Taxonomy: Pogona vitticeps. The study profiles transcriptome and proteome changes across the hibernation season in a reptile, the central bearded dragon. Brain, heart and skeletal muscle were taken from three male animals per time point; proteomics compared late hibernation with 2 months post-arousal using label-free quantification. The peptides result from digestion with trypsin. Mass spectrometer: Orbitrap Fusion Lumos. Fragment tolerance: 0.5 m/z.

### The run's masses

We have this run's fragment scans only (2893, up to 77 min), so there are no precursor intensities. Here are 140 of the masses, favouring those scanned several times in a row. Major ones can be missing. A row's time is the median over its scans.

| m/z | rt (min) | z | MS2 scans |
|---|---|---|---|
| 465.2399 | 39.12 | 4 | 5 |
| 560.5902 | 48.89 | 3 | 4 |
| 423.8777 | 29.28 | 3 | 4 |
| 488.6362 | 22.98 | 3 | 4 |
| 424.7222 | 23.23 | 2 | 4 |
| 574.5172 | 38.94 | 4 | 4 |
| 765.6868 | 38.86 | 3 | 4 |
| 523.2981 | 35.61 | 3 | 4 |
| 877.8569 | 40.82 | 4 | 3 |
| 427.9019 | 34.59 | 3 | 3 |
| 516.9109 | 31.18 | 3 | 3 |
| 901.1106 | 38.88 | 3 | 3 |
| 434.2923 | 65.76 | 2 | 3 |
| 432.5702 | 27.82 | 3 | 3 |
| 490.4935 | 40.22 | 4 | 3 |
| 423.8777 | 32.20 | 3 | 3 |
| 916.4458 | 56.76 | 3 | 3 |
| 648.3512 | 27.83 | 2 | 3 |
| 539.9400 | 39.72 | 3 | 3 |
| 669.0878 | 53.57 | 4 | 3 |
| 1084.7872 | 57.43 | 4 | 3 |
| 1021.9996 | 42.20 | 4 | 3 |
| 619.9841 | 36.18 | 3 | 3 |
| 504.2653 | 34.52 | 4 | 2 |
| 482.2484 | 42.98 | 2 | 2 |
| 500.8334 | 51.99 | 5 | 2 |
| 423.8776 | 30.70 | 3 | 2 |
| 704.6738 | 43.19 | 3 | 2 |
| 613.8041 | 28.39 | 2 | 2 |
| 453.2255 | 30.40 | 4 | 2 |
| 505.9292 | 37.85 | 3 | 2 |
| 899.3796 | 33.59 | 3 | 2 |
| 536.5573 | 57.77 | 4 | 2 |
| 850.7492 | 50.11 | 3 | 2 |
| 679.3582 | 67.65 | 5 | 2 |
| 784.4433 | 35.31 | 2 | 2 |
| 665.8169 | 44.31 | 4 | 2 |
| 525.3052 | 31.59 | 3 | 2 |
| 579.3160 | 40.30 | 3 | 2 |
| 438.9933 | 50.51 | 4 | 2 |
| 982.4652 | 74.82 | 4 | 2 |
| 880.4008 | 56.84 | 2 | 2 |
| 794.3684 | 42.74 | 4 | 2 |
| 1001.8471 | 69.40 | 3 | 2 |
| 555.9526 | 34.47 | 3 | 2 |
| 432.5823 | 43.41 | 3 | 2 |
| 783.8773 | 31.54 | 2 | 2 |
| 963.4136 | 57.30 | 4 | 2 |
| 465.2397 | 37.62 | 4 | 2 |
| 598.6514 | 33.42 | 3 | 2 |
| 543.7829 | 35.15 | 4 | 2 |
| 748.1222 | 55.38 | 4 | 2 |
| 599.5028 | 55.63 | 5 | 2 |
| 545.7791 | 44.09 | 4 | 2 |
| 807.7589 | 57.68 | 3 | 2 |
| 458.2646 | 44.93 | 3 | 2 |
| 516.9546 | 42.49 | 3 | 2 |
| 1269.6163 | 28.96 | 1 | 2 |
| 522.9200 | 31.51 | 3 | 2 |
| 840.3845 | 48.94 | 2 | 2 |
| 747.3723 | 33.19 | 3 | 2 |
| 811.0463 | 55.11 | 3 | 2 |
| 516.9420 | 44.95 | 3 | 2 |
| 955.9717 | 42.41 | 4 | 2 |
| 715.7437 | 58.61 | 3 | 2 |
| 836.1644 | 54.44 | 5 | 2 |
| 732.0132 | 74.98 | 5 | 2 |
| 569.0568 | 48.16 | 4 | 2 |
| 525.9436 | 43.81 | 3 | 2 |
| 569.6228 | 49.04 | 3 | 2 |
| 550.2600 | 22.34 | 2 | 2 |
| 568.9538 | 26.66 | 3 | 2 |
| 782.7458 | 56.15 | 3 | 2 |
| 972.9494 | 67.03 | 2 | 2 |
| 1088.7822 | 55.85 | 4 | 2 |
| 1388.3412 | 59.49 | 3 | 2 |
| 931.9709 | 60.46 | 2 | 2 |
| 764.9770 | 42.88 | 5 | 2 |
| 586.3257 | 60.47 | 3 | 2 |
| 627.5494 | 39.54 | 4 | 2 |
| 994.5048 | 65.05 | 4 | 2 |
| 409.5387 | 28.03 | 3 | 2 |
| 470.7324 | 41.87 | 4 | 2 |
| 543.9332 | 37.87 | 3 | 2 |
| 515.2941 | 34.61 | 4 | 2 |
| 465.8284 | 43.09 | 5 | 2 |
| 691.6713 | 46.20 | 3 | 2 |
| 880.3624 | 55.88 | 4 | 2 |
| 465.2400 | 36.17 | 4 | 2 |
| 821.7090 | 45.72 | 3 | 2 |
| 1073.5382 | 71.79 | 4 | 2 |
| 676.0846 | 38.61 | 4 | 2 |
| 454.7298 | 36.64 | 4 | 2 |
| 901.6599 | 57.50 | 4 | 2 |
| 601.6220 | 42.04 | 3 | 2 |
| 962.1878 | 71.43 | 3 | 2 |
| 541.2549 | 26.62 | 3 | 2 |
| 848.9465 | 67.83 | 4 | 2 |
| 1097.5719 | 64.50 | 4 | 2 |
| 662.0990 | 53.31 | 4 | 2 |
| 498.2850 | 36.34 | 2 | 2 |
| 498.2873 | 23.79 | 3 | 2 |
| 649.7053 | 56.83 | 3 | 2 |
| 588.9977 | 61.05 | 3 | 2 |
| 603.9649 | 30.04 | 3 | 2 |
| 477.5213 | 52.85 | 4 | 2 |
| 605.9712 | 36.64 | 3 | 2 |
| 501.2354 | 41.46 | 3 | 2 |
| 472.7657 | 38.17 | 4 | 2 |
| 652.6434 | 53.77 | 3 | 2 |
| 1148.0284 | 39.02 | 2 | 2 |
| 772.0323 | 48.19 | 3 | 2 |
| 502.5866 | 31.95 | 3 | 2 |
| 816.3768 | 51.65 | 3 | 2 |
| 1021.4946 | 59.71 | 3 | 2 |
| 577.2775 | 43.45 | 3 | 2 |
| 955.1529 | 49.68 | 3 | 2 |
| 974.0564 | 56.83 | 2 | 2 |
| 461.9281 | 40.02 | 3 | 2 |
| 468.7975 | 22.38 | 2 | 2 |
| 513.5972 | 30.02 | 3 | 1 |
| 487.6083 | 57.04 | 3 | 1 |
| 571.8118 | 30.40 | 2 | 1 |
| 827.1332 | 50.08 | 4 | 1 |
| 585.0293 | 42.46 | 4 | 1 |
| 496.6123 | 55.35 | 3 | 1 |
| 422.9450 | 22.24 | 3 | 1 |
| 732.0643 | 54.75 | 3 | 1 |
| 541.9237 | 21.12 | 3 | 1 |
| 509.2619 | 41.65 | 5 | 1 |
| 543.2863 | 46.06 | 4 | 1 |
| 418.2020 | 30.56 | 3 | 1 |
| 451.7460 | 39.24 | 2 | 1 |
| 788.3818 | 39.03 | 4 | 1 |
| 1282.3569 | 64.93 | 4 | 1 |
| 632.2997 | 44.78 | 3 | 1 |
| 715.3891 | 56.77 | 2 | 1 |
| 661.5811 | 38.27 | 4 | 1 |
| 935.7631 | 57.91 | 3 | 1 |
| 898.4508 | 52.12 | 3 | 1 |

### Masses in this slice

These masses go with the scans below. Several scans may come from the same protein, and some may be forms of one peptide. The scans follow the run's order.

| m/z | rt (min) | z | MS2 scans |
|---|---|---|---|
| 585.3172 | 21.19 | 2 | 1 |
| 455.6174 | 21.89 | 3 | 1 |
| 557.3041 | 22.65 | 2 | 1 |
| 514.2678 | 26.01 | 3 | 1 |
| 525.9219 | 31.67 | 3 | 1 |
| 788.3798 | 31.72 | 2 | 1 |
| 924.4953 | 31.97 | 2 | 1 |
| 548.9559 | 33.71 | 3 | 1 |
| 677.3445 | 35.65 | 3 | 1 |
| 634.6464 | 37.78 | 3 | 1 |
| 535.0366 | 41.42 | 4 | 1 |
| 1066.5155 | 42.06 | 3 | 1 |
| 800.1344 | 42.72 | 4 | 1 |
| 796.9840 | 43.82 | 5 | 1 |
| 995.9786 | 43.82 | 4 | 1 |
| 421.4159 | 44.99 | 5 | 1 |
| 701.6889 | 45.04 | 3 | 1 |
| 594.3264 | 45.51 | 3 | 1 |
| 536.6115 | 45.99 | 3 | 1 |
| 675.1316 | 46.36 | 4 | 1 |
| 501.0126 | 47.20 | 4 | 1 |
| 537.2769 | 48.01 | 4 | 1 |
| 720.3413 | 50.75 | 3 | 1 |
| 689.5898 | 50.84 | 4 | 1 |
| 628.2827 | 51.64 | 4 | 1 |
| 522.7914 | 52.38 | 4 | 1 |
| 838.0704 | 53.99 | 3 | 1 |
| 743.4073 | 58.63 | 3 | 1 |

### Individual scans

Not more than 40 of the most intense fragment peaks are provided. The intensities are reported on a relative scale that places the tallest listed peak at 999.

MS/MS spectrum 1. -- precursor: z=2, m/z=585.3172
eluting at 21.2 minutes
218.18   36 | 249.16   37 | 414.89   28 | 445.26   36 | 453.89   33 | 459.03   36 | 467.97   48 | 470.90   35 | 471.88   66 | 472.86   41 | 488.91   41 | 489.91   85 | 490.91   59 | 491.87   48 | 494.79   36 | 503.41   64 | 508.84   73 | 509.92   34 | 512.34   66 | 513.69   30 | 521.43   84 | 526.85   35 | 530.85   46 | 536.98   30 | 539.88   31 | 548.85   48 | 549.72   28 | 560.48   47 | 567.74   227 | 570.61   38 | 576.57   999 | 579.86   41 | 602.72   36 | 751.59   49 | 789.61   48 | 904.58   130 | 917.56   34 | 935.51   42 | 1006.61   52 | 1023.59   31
Fragment assignments:
218.18 y2
445.26 y4
560.48 y5
789.61 y7
904.58 y8
521.43 y9 2+
249.16 b2-NH3
935.51 b8-NH3
1006.61 b9-NH3
576.57 precursor-H2O 2+
Suggested sequence: QHDTKDKVAK (prob. 0.98)

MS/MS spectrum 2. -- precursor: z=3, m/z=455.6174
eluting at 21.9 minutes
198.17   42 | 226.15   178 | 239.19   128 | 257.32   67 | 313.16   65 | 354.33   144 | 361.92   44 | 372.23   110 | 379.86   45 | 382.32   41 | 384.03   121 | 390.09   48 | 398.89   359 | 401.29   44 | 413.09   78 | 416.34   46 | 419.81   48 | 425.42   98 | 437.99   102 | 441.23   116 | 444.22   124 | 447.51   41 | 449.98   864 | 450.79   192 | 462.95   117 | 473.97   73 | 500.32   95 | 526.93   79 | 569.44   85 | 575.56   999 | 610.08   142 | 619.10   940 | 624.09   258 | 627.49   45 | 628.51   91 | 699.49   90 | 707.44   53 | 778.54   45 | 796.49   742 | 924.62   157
Fragment assignments:
500.32 y6
628.51 y7
924.62 y10
462.95 y10 2+
526.93 y11 2+
313.16 b3
441.23 b4
610.08 b13 2+
257.32 y3-H2O
449.98 precursor-H2O 3+
Suggested sequence: SPKKPAKKPAGGAK (prob. 0.75)

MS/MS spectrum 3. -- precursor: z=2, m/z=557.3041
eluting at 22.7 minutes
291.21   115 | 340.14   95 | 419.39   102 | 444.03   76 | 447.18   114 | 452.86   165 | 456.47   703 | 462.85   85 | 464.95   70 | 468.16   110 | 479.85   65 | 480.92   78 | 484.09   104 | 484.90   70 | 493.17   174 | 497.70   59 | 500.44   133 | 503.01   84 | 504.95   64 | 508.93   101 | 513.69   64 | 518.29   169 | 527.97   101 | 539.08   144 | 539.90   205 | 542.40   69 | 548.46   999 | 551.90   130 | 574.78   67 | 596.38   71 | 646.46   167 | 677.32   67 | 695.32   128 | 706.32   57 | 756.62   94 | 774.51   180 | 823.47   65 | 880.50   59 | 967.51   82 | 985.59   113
Fragment assignments: -
Suggested sequence: unknown

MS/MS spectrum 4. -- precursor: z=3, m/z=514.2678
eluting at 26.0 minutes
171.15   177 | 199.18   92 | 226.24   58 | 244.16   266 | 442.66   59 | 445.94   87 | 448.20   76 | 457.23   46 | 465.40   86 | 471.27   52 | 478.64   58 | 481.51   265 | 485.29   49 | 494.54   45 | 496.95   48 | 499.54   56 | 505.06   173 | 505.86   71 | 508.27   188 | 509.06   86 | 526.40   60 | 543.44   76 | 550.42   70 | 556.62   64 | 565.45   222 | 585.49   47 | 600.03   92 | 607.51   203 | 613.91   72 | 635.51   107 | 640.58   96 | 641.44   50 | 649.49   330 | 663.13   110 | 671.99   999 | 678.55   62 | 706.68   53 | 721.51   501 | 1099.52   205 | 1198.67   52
Fragment assignments:
244.16 y2
526.40 y5
465.40 y8 2+
543.44 y9 2+
607.51 y10 2+
671.99 y11 2+
721.51 y12 2+
481.51 y12 3+
199.18 b2
565.45 b9 2+
613.91 b10 2+
649.49 b11 2+
226.24 y2-H2O
640.58 b11-H2O 2+
171.15 a2
663.13 y11-H2O 2+ or y11-NH3 2+
Suggested sequence: VVEKRQC[Carbamidomethyl]DNPAPK (prob. 0.99)

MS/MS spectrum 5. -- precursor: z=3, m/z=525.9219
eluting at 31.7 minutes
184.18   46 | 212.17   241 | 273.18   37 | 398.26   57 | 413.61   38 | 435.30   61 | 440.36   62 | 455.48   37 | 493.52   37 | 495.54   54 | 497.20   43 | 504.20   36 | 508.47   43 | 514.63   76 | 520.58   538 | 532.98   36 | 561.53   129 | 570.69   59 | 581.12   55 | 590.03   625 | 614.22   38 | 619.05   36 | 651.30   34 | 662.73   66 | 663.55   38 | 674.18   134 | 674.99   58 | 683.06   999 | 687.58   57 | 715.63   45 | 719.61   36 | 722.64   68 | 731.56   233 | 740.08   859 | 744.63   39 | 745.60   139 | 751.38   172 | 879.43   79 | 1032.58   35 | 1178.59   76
Fragment assignments:
435.30 y3
751.38 y6
879.43 y7
440.36 y7 2+
532.98 y9 2+
561.53 y10 2+
1178.59 y11
590.03 y11 2+
683.06 y12 2+
740.08 y13 2+
212.17 b2
398.26 b3
651.30 b12 2+
715.63 b13 2+
731.56 y13-NH3 2+
184.18 a2
674.18 y12-H2O 2+ or y12-NH3 2+
Suggested sequence: PNWGGGKKC[Carbamidomethyl]GVC[Carbamidomethyl]QK (prob. 0.99)

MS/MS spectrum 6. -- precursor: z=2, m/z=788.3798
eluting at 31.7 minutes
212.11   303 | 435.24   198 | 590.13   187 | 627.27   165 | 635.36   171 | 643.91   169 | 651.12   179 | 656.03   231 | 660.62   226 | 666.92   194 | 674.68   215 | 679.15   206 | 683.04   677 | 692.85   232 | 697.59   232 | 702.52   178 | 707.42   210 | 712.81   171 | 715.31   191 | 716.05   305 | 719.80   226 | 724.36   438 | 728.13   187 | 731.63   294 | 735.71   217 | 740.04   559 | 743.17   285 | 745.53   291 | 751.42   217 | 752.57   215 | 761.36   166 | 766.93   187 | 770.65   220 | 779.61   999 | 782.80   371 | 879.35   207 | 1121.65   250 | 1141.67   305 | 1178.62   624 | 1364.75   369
Same neutral mass as scan 5, in a different charge state and at about the same time. Recurring here: scan 5's b2, y3, y6, y7, y11, y11 2+, y12 2+ and y13 2+.
Fragment assignments:
435.24 y3
751.42 y6
879.35 y7
1121.65 y10
1178.62 y11
590.13 y11 2+
1364.75 y12
683.04 y12 2+
740.04 y13 2+
212.11 b2
1141.67 b11
779.61 precursor-H2O 2+
Suggested sequence: PNWGGGKKC[Carbamidomethyl]GVC[Carbamidomethyl]QK (prob. 0.99)

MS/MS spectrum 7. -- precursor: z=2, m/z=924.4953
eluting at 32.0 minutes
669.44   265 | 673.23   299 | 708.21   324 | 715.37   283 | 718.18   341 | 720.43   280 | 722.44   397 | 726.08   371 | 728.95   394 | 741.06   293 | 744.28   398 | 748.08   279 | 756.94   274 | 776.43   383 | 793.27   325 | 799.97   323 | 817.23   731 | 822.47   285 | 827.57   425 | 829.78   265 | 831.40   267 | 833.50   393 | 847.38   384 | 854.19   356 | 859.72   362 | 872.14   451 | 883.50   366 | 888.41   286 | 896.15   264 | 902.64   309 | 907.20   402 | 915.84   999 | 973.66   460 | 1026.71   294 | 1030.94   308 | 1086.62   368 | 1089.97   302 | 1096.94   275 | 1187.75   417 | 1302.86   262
Fragment assignments: -
Suggested sequence: none found

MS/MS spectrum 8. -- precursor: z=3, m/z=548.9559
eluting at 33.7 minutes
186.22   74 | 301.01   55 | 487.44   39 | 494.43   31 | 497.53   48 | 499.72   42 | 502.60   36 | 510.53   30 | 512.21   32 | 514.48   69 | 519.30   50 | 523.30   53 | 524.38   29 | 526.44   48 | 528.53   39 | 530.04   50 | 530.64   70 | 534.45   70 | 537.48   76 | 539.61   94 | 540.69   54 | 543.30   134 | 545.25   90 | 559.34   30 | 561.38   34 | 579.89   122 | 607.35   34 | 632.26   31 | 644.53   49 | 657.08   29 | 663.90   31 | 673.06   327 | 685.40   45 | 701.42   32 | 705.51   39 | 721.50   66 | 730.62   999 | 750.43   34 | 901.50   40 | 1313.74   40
Fragment assignments:
519.30 y5
705.51 y7
901.50 y9
579.89 y11 2+
644.53 y12 2+
673.06 y13 2+
730.62 y14 2+
186.22 b2
514.48 b10 2+
607.35 b12 2+
657.08 b13 2+
685.40 b14 2+
663.90 y13-H2O 2+
721.50 y14-H2O 2+
543.30 precursor-H2O 3+
Suggested sequence: GKDGETRPVSVSVGEK (prob. 0.99)

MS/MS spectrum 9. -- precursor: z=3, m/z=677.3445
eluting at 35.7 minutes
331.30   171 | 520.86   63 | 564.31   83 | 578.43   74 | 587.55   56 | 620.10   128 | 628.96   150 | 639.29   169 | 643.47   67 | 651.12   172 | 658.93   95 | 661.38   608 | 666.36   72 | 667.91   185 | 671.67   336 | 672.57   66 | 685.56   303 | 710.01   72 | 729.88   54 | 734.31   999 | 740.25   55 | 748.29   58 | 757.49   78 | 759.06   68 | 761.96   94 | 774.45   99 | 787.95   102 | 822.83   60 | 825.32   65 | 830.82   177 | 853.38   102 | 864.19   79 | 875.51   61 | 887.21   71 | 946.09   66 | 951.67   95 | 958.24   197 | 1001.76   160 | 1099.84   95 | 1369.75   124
Fragment assignments:
564.31 y4
661.38 y5
331.30 y5 2+
774.45 y6
875.51 y7
759.06 y13 2+
822.83 y14 2+
887.21 y15 2+
951.67 y16 2+
520.86 b9 2+
578.43 b10 2+
628.96 b11 2+
1369.75 b12
685.56 b12 2+
734.31 b13 2+
643.47 y5-H2O
757.49 y6-NH3
620.10 b11-H2O 2+
671.67 precursor-H2O 3+
Suggested sequence: KEKKPGEQDDTIPPEYR (prob. 0.99)

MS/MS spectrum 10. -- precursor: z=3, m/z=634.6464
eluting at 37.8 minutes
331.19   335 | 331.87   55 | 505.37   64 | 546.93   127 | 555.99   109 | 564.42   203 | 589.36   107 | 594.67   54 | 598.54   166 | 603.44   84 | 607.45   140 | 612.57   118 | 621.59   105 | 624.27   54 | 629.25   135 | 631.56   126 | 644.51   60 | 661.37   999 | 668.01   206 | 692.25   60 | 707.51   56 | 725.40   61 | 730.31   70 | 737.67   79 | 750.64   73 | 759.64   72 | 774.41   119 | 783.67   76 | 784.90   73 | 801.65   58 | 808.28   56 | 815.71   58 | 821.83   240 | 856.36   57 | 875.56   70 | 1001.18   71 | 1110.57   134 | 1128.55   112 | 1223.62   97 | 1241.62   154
Compared with scan 9, this peptide measures about 128.09 Da lighter. Recurring here: that scan's y4, y5, y5 2+, y6 and y7. Moved by the same mass, divided by the ion's charge: scan 9's b12 to 1241.62 (b11 here), b12 2+ to 621.59 (b11 2+ here).
Fragment assignments:
564.42 y4
661.37 y5
331.19 y5 2+
774.41 y6
875.56 y7
1128.55 b10
1241.62 b11
621.59 b11 2+
505.37 b9-H2O 2+
1110.57 b10-H2O
555.99 b10-H2O 2+
1223.62 b11-H2O
612.57 b11-H2O 2+
Suggested sequence: EKKPGEQDDTIPPEYR (prob. 0.90)

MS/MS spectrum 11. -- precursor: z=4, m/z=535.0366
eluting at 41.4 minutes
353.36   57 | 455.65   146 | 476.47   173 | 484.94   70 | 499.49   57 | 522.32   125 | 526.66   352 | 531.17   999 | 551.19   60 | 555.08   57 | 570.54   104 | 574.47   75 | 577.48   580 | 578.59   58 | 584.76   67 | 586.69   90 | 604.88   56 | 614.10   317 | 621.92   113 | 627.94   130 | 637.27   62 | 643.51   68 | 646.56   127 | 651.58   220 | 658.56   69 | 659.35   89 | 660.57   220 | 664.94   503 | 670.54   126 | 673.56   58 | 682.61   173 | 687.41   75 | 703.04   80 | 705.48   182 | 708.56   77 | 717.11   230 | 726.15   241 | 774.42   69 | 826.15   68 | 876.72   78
Fragment assignments:
476.47 y4
577.48 y5
705.48 y6
353.36 y6 2+
526.66 y9 2+
570.54 y10 2+
614.10 y11 2+
682.61 y12 2+
455.65 y12 3+
726.15 y13 2+
522.32 y14 3+
826.15 y15 2+
876.72 y16 2+
627.94 y17 3+
574.47 b5
774.42 b7
586.69 b11 2+
660.57 b12 2+
651.58 b12-H2O 2+
670.54 y18 3+ or b6-NH3
717.11 b13 2+ or y13-H2O 2+
578.59 y5 M+1
Suggested sequence: KQETSISHSSSFLKTTSIR (prob. 0.99)

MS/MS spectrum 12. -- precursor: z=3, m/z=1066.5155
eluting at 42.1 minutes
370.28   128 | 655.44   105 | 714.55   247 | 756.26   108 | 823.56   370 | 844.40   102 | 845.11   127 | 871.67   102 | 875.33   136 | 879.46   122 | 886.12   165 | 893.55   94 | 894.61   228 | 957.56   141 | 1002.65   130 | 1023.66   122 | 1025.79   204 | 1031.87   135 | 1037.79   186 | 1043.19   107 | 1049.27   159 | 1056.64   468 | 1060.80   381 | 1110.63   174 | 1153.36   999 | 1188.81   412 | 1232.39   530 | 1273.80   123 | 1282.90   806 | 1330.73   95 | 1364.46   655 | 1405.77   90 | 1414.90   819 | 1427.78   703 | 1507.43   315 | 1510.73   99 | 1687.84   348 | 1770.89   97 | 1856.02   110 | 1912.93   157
Fragment assignments:
655.44 y6
823.56 y8
894.61 y9
1023.66 y10
1110.63 y11
1273.80 y12
1330.73 y13
1427.78 y14
714.55 y14 2+
1687.84 y16
844.40 y16 2+
1856.02 y18
1912.93 y19
1025.79 y20 2+
1153.36 y23 2+
1188.81 y24 2+
1232.39 y25 2+
1282.90 y26 2+
1364.46 y27 2+
1414.90 y28 2+
1507.43 y30 2+
1037.79 y31 3+
370.28 b4
893.55 b9
1510.73 b16
756.26 b16 2+
1770.89 b18
886.12 b18 2+
1405.77 y28-H2O 2+
875.33 b9-H2O
1060.80 precursor-H2O 3+
Suggested sequence: SPGQTYTSAPASHGPAPYPGYSEAPAPASKPR (prob. 0.99)

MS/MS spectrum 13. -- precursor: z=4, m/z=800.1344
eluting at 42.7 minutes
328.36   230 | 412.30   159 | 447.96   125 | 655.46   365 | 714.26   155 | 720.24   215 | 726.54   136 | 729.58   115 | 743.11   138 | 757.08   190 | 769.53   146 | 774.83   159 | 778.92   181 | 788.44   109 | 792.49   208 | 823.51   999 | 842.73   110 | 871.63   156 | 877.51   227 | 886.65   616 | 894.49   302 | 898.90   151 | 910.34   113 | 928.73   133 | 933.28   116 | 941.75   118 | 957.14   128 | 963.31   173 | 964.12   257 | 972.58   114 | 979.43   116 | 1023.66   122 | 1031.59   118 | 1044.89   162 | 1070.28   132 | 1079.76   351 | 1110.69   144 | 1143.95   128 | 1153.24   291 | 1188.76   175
The same neutral mass as scan 12, at another charge. Shared peaks include scan 12's y6, y8, y9, y10, y11, y23 2+ and y24 2+.
Fragment assignments:
655.46 y6
328.36 y6 2+
726.54 y7
823.51 y8
894.49 y9
447.96 y9 2+
1023.66 y10
1110.69 y11
928.73 y18 2+
957.14 y19 2+
1153.24 y23 2+
1188.76 y24 2+
963.31 b20 2+
1044.89 b21 2+
972.58 b10-H2O
Suggested sequence: SPGQTYTSAPASHGPAPYPGYSEAPAPASKPR (prob. 0.90)

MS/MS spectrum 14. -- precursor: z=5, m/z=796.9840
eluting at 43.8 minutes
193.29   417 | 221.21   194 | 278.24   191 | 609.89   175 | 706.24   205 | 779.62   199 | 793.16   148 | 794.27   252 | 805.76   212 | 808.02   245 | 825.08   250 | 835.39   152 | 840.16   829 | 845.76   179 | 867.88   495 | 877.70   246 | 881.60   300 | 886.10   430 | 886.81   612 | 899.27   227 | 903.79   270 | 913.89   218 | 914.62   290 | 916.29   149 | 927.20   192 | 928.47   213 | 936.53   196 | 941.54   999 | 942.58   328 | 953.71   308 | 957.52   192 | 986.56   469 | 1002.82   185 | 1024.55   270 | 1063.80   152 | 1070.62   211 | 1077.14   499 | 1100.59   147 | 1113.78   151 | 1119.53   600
Fragment assignments:
1070.62 y10
986.56 y28 3+
1100.59 y32 3+
278.24 b3
794.27 b9-NH3
193.29 a2
221.21 b2 or b4 2+
913.89 y17 2+ or y26 3+
957.52 b20 2+ or y27 3+
1119.53 y21 2+ or y33 3+
Suggested sequence: GYGYGQGAGTLSMDKGEALGIKHEGAQPHQPTNNPNASK (prob. 0.90)

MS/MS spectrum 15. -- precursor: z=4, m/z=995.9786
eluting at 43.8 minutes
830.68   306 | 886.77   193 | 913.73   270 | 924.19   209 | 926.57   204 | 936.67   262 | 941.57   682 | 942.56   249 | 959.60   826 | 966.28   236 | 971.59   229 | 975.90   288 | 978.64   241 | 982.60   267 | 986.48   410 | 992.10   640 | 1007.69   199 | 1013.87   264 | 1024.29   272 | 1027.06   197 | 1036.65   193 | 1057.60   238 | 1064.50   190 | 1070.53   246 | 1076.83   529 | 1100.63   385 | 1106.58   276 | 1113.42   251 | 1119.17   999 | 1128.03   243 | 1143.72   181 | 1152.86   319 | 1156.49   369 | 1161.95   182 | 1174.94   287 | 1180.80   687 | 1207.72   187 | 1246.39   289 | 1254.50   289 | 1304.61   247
The same neutral mass as scan 14, at another charge and at about the same time. Recurring here: scan 14's y10, y28 3+ and y32 3+.
Fragment assignments:
1070.53 y10
1207.72 y11
1304.61 y12
986.48 y28 3+
1076.83 y31 3+
1100.63 y32 3+
1254.50 y37 3+
1013.87 b21 2+ or b30 3+
Suggested sequence: GYGYGQGAGTLSMDKGEALGIKHEGAQPHQPTNNPNASK (prob. 0.90)

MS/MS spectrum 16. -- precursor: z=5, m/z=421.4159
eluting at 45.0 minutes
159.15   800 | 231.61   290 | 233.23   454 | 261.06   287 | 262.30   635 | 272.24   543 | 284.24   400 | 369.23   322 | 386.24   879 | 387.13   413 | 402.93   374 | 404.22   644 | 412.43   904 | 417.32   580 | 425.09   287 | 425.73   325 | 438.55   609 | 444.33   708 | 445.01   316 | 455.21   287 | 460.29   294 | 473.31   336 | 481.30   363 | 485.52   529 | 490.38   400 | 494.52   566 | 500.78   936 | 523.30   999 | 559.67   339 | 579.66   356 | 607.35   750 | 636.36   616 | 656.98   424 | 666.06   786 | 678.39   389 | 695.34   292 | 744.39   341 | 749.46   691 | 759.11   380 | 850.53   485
Fragment assignments:
272.24 y2
386.24 y3
523.30 y4
636.36 y5
749.46 y6
850.53 y7
666.06 y12 2+
759.11 y13 2+
490.38 b4
473.31 b8 2+ or b4-NH3
159.15 immonium W
Suggested sequence: TKPYPWGDGNHTLLHNPR (prob. 0.99)

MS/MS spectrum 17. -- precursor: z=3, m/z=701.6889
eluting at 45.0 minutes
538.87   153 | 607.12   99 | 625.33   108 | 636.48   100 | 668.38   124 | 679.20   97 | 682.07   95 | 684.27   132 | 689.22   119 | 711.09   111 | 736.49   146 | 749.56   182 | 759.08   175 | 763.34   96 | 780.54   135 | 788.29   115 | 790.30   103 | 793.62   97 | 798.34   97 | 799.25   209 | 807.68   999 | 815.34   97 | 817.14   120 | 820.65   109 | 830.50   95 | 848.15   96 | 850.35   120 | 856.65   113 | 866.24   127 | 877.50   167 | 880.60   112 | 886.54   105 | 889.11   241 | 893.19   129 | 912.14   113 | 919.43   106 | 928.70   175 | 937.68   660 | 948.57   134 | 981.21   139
The same neutral mass as scan 16, at another charge and at about the same time. Shared peaks include that scan's y5, y6 and y13 2+.
Fragment assignments:
636.48 y5
749.56 y6
759.08 y13 2+
807.68 y14 2+
889.11 y15 2+
937.68 y16 2+
830.50 b7
Suggested sequence: TKPYPWGDGNHTLLHNPR (prob. 0.90)

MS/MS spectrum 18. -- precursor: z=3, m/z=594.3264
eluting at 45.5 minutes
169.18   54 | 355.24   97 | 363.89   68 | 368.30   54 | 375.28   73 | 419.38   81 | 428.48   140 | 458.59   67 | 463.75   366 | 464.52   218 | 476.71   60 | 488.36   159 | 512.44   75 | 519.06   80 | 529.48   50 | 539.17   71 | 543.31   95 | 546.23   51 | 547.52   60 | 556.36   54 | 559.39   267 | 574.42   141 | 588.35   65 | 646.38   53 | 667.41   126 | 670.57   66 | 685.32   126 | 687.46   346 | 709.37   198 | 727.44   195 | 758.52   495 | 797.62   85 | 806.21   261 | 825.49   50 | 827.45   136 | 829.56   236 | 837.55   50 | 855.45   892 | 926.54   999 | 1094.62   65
Fragment assignments:
375.28 y3
488.36 y4
559.39 y5
687.46 y6
758.52 y7
829.56 y8
926.54 y9
463.75 y9 2+
806.21 y15 2+
543.31 b5
727.44 b7
428.48 b8 2+
476.71 b9 2+
512.44 b10 2+
1094.62 b11
519.06 y10-H2O 2+
709.37 b7-H2O
355.24 b7-H2O 2+
837.55 b8-H2O
419.38 b8-H2O 2+
827.45 a8
855.45 b8 or y16 2+
588.35 precursor-H2O 3+
Suggested sequence: AVTRDPSQPAAQALLSR (prob. 0.99)

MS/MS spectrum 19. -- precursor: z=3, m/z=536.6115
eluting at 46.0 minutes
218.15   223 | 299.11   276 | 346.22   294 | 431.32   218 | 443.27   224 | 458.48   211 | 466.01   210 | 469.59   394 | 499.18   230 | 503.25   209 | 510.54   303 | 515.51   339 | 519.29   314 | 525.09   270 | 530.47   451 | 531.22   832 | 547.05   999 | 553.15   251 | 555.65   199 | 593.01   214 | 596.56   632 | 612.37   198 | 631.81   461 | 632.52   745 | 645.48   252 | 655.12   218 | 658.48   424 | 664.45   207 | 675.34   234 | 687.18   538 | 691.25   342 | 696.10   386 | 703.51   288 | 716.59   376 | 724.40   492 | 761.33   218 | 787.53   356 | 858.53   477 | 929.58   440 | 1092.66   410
Fragment assignments:
431.32 y5
530.47 y6
658.48 y7
787.53 y8
858.53 y9
929.58 y10
1092.66 y11
547.05 y11 2+
596.56 y12 2+
631.81 y13 2+
696.10 y14 2+
724.40 y15 2+
218.15 b2
346.22 b3
499.18 b5-NH3
Suggested sequence: C[Carbamidomethyl]GQAVYAAEKVVGAGK (prob. 0.99)

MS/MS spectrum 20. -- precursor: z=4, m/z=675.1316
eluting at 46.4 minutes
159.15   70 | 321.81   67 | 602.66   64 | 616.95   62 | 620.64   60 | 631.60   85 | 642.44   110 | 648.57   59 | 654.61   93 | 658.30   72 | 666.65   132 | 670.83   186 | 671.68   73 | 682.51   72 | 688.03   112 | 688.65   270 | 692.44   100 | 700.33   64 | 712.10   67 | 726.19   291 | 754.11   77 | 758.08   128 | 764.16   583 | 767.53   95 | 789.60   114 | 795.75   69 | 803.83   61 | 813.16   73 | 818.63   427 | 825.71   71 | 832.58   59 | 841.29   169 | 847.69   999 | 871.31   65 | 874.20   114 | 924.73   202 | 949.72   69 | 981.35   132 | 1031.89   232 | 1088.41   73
Fragment assignments:
642.44 y6
321.81 y6 2+
874.20 y16 2+
924.73 y17 2+
616.95 y17 3+
981.35 y18 2+
654.61 y18 3+
1031.89 y19 2+
688.03 y19 3+
1088.41 y20 2+
726.19 y20 3+
764.16 y21 3+
818.63 y22 3+
159.15 b2
670.83 precursor-H2O 4+
Suggested sequence: SASYNLTLTLQKSKRPAPVPTATPR (prob. 0.90)

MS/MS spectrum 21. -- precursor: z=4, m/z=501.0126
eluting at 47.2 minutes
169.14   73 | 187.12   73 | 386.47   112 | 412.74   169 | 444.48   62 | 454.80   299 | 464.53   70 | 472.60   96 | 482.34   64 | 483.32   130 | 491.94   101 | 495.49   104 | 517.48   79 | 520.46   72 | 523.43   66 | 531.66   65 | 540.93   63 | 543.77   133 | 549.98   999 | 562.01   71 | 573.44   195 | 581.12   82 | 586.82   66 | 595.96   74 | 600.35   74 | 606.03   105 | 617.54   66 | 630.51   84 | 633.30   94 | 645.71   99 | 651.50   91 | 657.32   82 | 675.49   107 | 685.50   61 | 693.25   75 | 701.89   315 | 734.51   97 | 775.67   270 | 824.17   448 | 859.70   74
Fragment assignments:
472.60 y8 2+
701.89 y12 2+
775.67 y13 2+
517.48 y13 3+
824.17 y14 2+
859.70 y15 2+
573.44 y15 3+
606.03 y16 3+
187.12 b2
169.14 b2-H2O
581.12 b6-H2O
651.50 b13 2+ or y11 2+
Suggested sequence: ADPAPFTSDRGSVFKHLR (prob. 0.90)

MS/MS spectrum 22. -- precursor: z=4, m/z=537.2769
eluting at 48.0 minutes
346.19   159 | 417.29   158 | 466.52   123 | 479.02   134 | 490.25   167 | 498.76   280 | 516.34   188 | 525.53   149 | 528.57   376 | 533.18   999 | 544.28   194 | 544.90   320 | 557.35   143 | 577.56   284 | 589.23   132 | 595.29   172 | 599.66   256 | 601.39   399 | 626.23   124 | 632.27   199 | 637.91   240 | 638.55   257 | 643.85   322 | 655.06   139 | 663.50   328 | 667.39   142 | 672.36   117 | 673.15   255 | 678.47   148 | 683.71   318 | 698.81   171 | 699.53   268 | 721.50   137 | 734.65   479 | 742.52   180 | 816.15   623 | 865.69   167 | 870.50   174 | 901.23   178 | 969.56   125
Relative to scan 19, the neutral mass is about 538.27 Da heavier. Shared peaks include that scan's b3. Moved by the same mass, divided by the ion's charge: scan 19's y5 to 969.56 (y9 here), y11 2+ to 816.15 (y15 2+ here), y12 2+ to 865.69 (y16 2+ here), y13 2+ to 901.23 (y17 2+ here).
Fragment assignments:
557.35 y4
742.52 y6
870.50 y8
969.56 y9
663.50 y12 2+
466.52 y13 3+
734.65 y14 2+
490.25 y14 3+
816.15 y15 2+
865.69 y16 2+
577.56 y16 3+
901.23 y17 2+
601.39 y17 3+
643.85 y18 3+
346.19 b3
417.29 b4
516.34 b5
589.23 b11 2+
667.39 b13 2+ or y5-H2O
533.18 precursor-H2O 4+
Suggested sequence: C[Carbamidomethyl]GQAVYAAEKVVGAGKSWHK (prob. 0.99)

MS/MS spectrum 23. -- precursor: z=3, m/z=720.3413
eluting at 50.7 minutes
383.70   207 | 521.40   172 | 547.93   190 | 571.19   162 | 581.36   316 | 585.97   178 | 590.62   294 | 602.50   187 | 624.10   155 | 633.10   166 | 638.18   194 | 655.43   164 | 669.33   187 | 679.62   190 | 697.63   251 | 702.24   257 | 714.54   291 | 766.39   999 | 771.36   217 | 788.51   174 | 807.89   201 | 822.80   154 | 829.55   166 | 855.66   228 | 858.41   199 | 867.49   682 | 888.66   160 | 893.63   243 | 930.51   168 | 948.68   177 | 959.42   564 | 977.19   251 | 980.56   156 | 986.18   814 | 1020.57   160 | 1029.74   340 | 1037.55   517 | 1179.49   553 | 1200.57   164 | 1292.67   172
Fragment assignments:
669.33 y5
766.39 y6
383.70 y6 2+
867.49 y7
980.56 y8
1037.55 y9
1200.57 y10
893.63 y16 2+
986.18 y18 2+
1029.74 y19 2+
959.42 b10
1179.49 b12
1292.67 b13
697.63 b14 2+
977.19 y18-H2O 2+
581.36 b12-H2O 2+
948.68 y17-H2O 2+ or b18-H2O 2+
1020.57 y19-H2O 2+ or y9-NH3
714.54 precursor-H2O 3+
Suggested sequence: TSGQGREGGEYGLTPYMEVK (prob. 0.90)

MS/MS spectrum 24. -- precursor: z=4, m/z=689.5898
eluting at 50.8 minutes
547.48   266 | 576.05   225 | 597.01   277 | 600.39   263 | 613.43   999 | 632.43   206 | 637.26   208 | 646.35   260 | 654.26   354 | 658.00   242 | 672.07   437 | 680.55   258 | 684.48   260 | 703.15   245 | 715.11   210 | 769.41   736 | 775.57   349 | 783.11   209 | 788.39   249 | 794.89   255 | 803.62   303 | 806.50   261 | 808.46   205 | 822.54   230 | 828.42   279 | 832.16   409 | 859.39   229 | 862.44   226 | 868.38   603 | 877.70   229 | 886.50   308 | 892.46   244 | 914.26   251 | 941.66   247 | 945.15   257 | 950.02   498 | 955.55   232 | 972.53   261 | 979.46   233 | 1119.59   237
Fragment assignments:
654.26 y5
769.41 y6
868.38 y7
547.48 y9 2+
576.05 y10 2+
892.46 y15 2+
950.02 y16 2+
613.43 b6
972.53 b9
1119.59 b10
803.62 b14 2+
832.16 b15 2+
637.26 y5-NH3
979.46 y8-NH3
955.55 b9-NH3
Suggested sequence: SRVVGNPFDFKTEQGPQVDESQYK (prob. 0.90)

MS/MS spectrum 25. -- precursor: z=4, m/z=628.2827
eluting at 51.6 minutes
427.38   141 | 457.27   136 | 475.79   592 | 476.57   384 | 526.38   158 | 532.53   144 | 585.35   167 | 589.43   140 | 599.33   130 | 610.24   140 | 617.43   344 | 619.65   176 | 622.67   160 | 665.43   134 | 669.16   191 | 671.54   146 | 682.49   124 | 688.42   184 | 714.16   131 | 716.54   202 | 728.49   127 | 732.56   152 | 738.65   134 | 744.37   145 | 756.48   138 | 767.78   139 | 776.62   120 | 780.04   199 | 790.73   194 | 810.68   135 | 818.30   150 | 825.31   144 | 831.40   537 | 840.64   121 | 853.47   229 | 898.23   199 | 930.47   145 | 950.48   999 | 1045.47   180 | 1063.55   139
Fragment assignments:
756.48 y5
853.47 y6
427.38 y6 2+
950.48 y7
475.79 y7 2+
1063.55 y8
532.53 y8 2+
669.16 y10 2+
840.64 y13 2+
898.23 y14 2+
457.27 b4
617.43 b5
831.40 b7
930.47 b8
1045.47 b9
688.42 a6
599.33 b5-H2O or y14 3+
Suggested sequence: RGDQC[Carbamidomethyl]VDVDEC[Carbamidomethyl]LLPPFC[Carbamidomethyl]HHR (prob. 0.99)

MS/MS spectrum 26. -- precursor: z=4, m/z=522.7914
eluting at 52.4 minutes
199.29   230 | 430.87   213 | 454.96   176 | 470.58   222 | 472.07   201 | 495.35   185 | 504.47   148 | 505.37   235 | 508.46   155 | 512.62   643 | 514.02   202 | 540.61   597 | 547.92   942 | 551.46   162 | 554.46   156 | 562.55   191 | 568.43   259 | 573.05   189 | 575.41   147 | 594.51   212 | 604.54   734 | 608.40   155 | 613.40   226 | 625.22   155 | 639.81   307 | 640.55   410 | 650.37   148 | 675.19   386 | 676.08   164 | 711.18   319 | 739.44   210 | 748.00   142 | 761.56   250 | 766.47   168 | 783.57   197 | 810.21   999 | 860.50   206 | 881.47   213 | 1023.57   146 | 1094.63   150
Fragment assignments:
575.41 y5
860.50 y8
430.87 y8 2+
1023.57 y9
512.62 y9 2+
1094.63 y10
547.92 y10 2+
604.54 y11 2+
639.81 y12 2+
675.19 y13 2+
711.18 y14 2+
761.56 y15 2+
810.21 y16 2+
540.61 y16 3+
739.44 b7
881.47 b9
650.37 b6-H2O
Suggested sequence: IINEPTAAAIAYGLDKKGSR (prob. 0.99)

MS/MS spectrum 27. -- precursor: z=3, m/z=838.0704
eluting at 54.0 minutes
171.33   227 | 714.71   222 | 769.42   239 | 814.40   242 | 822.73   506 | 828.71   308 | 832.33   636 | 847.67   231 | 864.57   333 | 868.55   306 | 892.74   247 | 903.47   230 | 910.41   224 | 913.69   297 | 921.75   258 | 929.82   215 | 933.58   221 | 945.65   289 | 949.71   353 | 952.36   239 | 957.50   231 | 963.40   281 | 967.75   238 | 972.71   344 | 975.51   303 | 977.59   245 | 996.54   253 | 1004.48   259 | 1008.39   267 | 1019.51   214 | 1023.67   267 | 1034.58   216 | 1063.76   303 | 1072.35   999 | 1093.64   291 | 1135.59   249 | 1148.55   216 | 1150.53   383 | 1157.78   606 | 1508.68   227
Compared with scan 24, this peptide measures about 243.14 Da lighter. Recurring here: scan 24's y6, y7, y15 2+ and y16 2+.
Fragment assignments:
769.42 y6
868.55 y7
996.54 y8
1093.64 y9
1150.53 y10
1508.68 y13
892.74 y15 2+
949.71 y16 2+
1023.67 y17 2+
1072.35 y18 2+
1157.78 y20 2+
1004.48 b9
822.73 b15 2+
929.82 b17 2+
1148.55 y20-H2O 2+
171.33 a2
832.33 precursor-H2O 3+
Suggested sequence: VVGNPFDFKTEQGPQVDESQYK (prob. 0.99)

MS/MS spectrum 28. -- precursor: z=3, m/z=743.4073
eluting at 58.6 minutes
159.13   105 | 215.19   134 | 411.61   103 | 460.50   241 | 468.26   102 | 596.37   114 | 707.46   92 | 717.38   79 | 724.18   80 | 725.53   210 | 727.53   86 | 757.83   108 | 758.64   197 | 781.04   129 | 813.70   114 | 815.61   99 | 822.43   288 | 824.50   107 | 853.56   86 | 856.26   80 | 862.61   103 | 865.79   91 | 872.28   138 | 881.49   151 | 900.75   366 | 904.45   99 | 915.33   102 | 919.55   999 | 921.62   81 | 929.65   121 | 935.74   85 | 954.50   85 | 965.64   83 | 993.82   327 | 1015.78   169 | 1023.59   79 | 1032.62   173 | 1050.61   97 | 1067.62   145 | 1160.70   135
Fragment assignments:
725.53 y6
822.43 y7
919.55 y8
460.50 y8 2+
1032.62 y9
1160.70 y10
757.83 y14 2+
872.28 y16 2+
900.75 y17 2+
993.82 y18 2+
707.46 y6-H2O
813.70 y15-H2O 2+
468.26 b4-H2O
215.19 a2
159.13 immonium W
Suggested sequence: EIWGVEPSAVKIPPPNIPRE (prob. 0.90)

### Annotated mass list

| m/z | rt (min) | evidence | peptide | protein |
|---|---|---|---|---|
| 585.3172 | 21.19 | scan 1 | QHDTKDKVAK | Histone H1-like (A0A6J0U403) |
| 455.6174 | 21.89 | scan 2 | SPKKPAKKPAGGAK (uncertain) | Histone H1-like (A0A6J0U403), if the peptide is right |
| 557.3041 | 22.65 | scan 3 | no label | - |
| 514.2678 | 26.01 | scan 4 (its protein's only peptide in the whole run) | VVEKRQC[Carbamidomethyl]DNPAPK | CFP (rests on one peptide) |
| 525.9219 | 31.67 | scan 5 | PNWGGGKKC[Carbamidomethyl]GVC[Carbamidomethyl]QK | CSRP1 |
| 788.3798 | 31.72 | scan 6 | PNWGGGKKC[Carbamidomethyl]GVC[Carbamidomethyl]QK | CSRP1 |
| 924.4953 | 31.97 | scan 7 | no label | - |
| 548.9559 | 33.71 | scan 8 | GKDGETRPVSVSVGEK | HSPE1 |
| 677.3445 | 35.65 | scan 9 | KEKKPGEQDDTIPPEYR | CAST |
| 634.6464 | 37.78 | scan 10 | EKKPGEQDDTIPPEYR | CAST |
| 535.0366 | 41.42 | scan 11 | KQETSISHSSSFLKTTSIR | LDB3 |
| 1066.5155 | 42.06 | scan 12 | SPGQTYTSAPASHGPAPYPGYSEAPAPASKPR | LDB3 |
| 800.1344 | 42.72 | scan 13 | SPGQTYTSAPASHGPAPYPGYSEAPAPASKPR | LDB3 |
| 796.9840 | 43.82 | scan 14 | GYGYGQGAGTLSMDKGEALGIKHEGAQPHQPTNNPNASK | CSRP1 |
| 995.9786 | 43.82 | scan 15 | GYGYGQGAGTLSMDKGEALGIKHEGAQPHQPTNNPNASK | CSRP1 |
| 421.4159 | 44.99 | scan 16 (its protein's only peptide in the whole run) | TKPYPWGDGNHTLLHNPR | COX6A2 (rests on one peptide) |
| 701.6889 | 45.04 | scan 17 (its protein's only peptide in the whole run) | TKPYPWGDGNHTLLHNPR | COX6A2 (rests on one peptide) |
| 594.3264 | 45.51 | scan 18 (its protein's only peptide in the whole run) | AVTRDPSQPAAQALLSR | NmrA-like family domain-containing protein 1 (A0ABM5FIF1) (rests on one peptide) |
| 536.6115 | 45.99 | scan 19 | C[Carbamidomethyl]GQAVYAAEKVVGAGK | CSRP1 |
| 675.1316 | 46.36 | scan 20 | SASYNLTLTLQKSKRPAPVPTATPR | LDB3 |
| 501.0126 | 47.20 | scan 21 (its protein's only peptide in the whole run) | ADPAPFTSDRGSVFKHLR | Natriuretic peptides A-like (A0A6J0SRV1) (rests on one peptide) |
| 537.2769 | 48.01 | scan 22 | C[Carbamidomethyl]GQAVYAAEKVVGAGKSWHK | CSRP1 |
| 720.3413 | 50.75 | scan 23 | TSGQGREGGEYGLTPYMEVK | ALDH2 |
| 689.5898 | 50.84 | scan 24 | SRVVGNPFDFKTEQGPQVDESQYK | ALDH2 |
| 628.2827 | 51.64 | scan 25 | RGDQC[Carbamidomethyl]VDVDEC[Carbamidomethyl]LLPPFC[Carbamidomethyl]HHR | EFEMP1 |
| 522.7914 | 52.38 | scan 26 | IINEPTAAAIAYGLDKKGSR | a variant or close relative of Heat shock cognate 71 kDa protein-like (A0A6J0VCT5) |
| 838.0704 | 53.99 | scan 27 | VVGNPFDFKTEQGPQVDESQYK | ALDH2 |
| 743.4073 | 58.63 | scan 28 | EIWGVEPSAVKIPPPNIPRE | a variant or close relative of PYGM |

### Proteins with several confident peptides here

- Scans 5, 6, 14, 15, 19 and 22: 4 peptides of Cysteine and glycine-rich protein 1 (CSRP1, A0A6J0STL3). These scans cover residues 2-15, 70-108 and 122-141 of its 193 residues.
- Scans 9 and 10: 2 peptides of Calpastatin (CAST, A0A6J0TK89). These scans cover residues 447-463 of its 885 residues.
- Scans 11, 12, 13 and 20: 3 peptides of LIM domain-binding protein 3 isoform X1 (LDB3, A0A6J0ULN4). These scans cover residues 71-95, 147-165 and 467-498 of its 795 residues.
- Scans 23, 24 and 27: 3 peptides of Aldehyde dehydrogenase, mitochondrial (ALDH2, A0ABM5F359). These scans cover residues 349-372 and 491-510 of its 521 residues.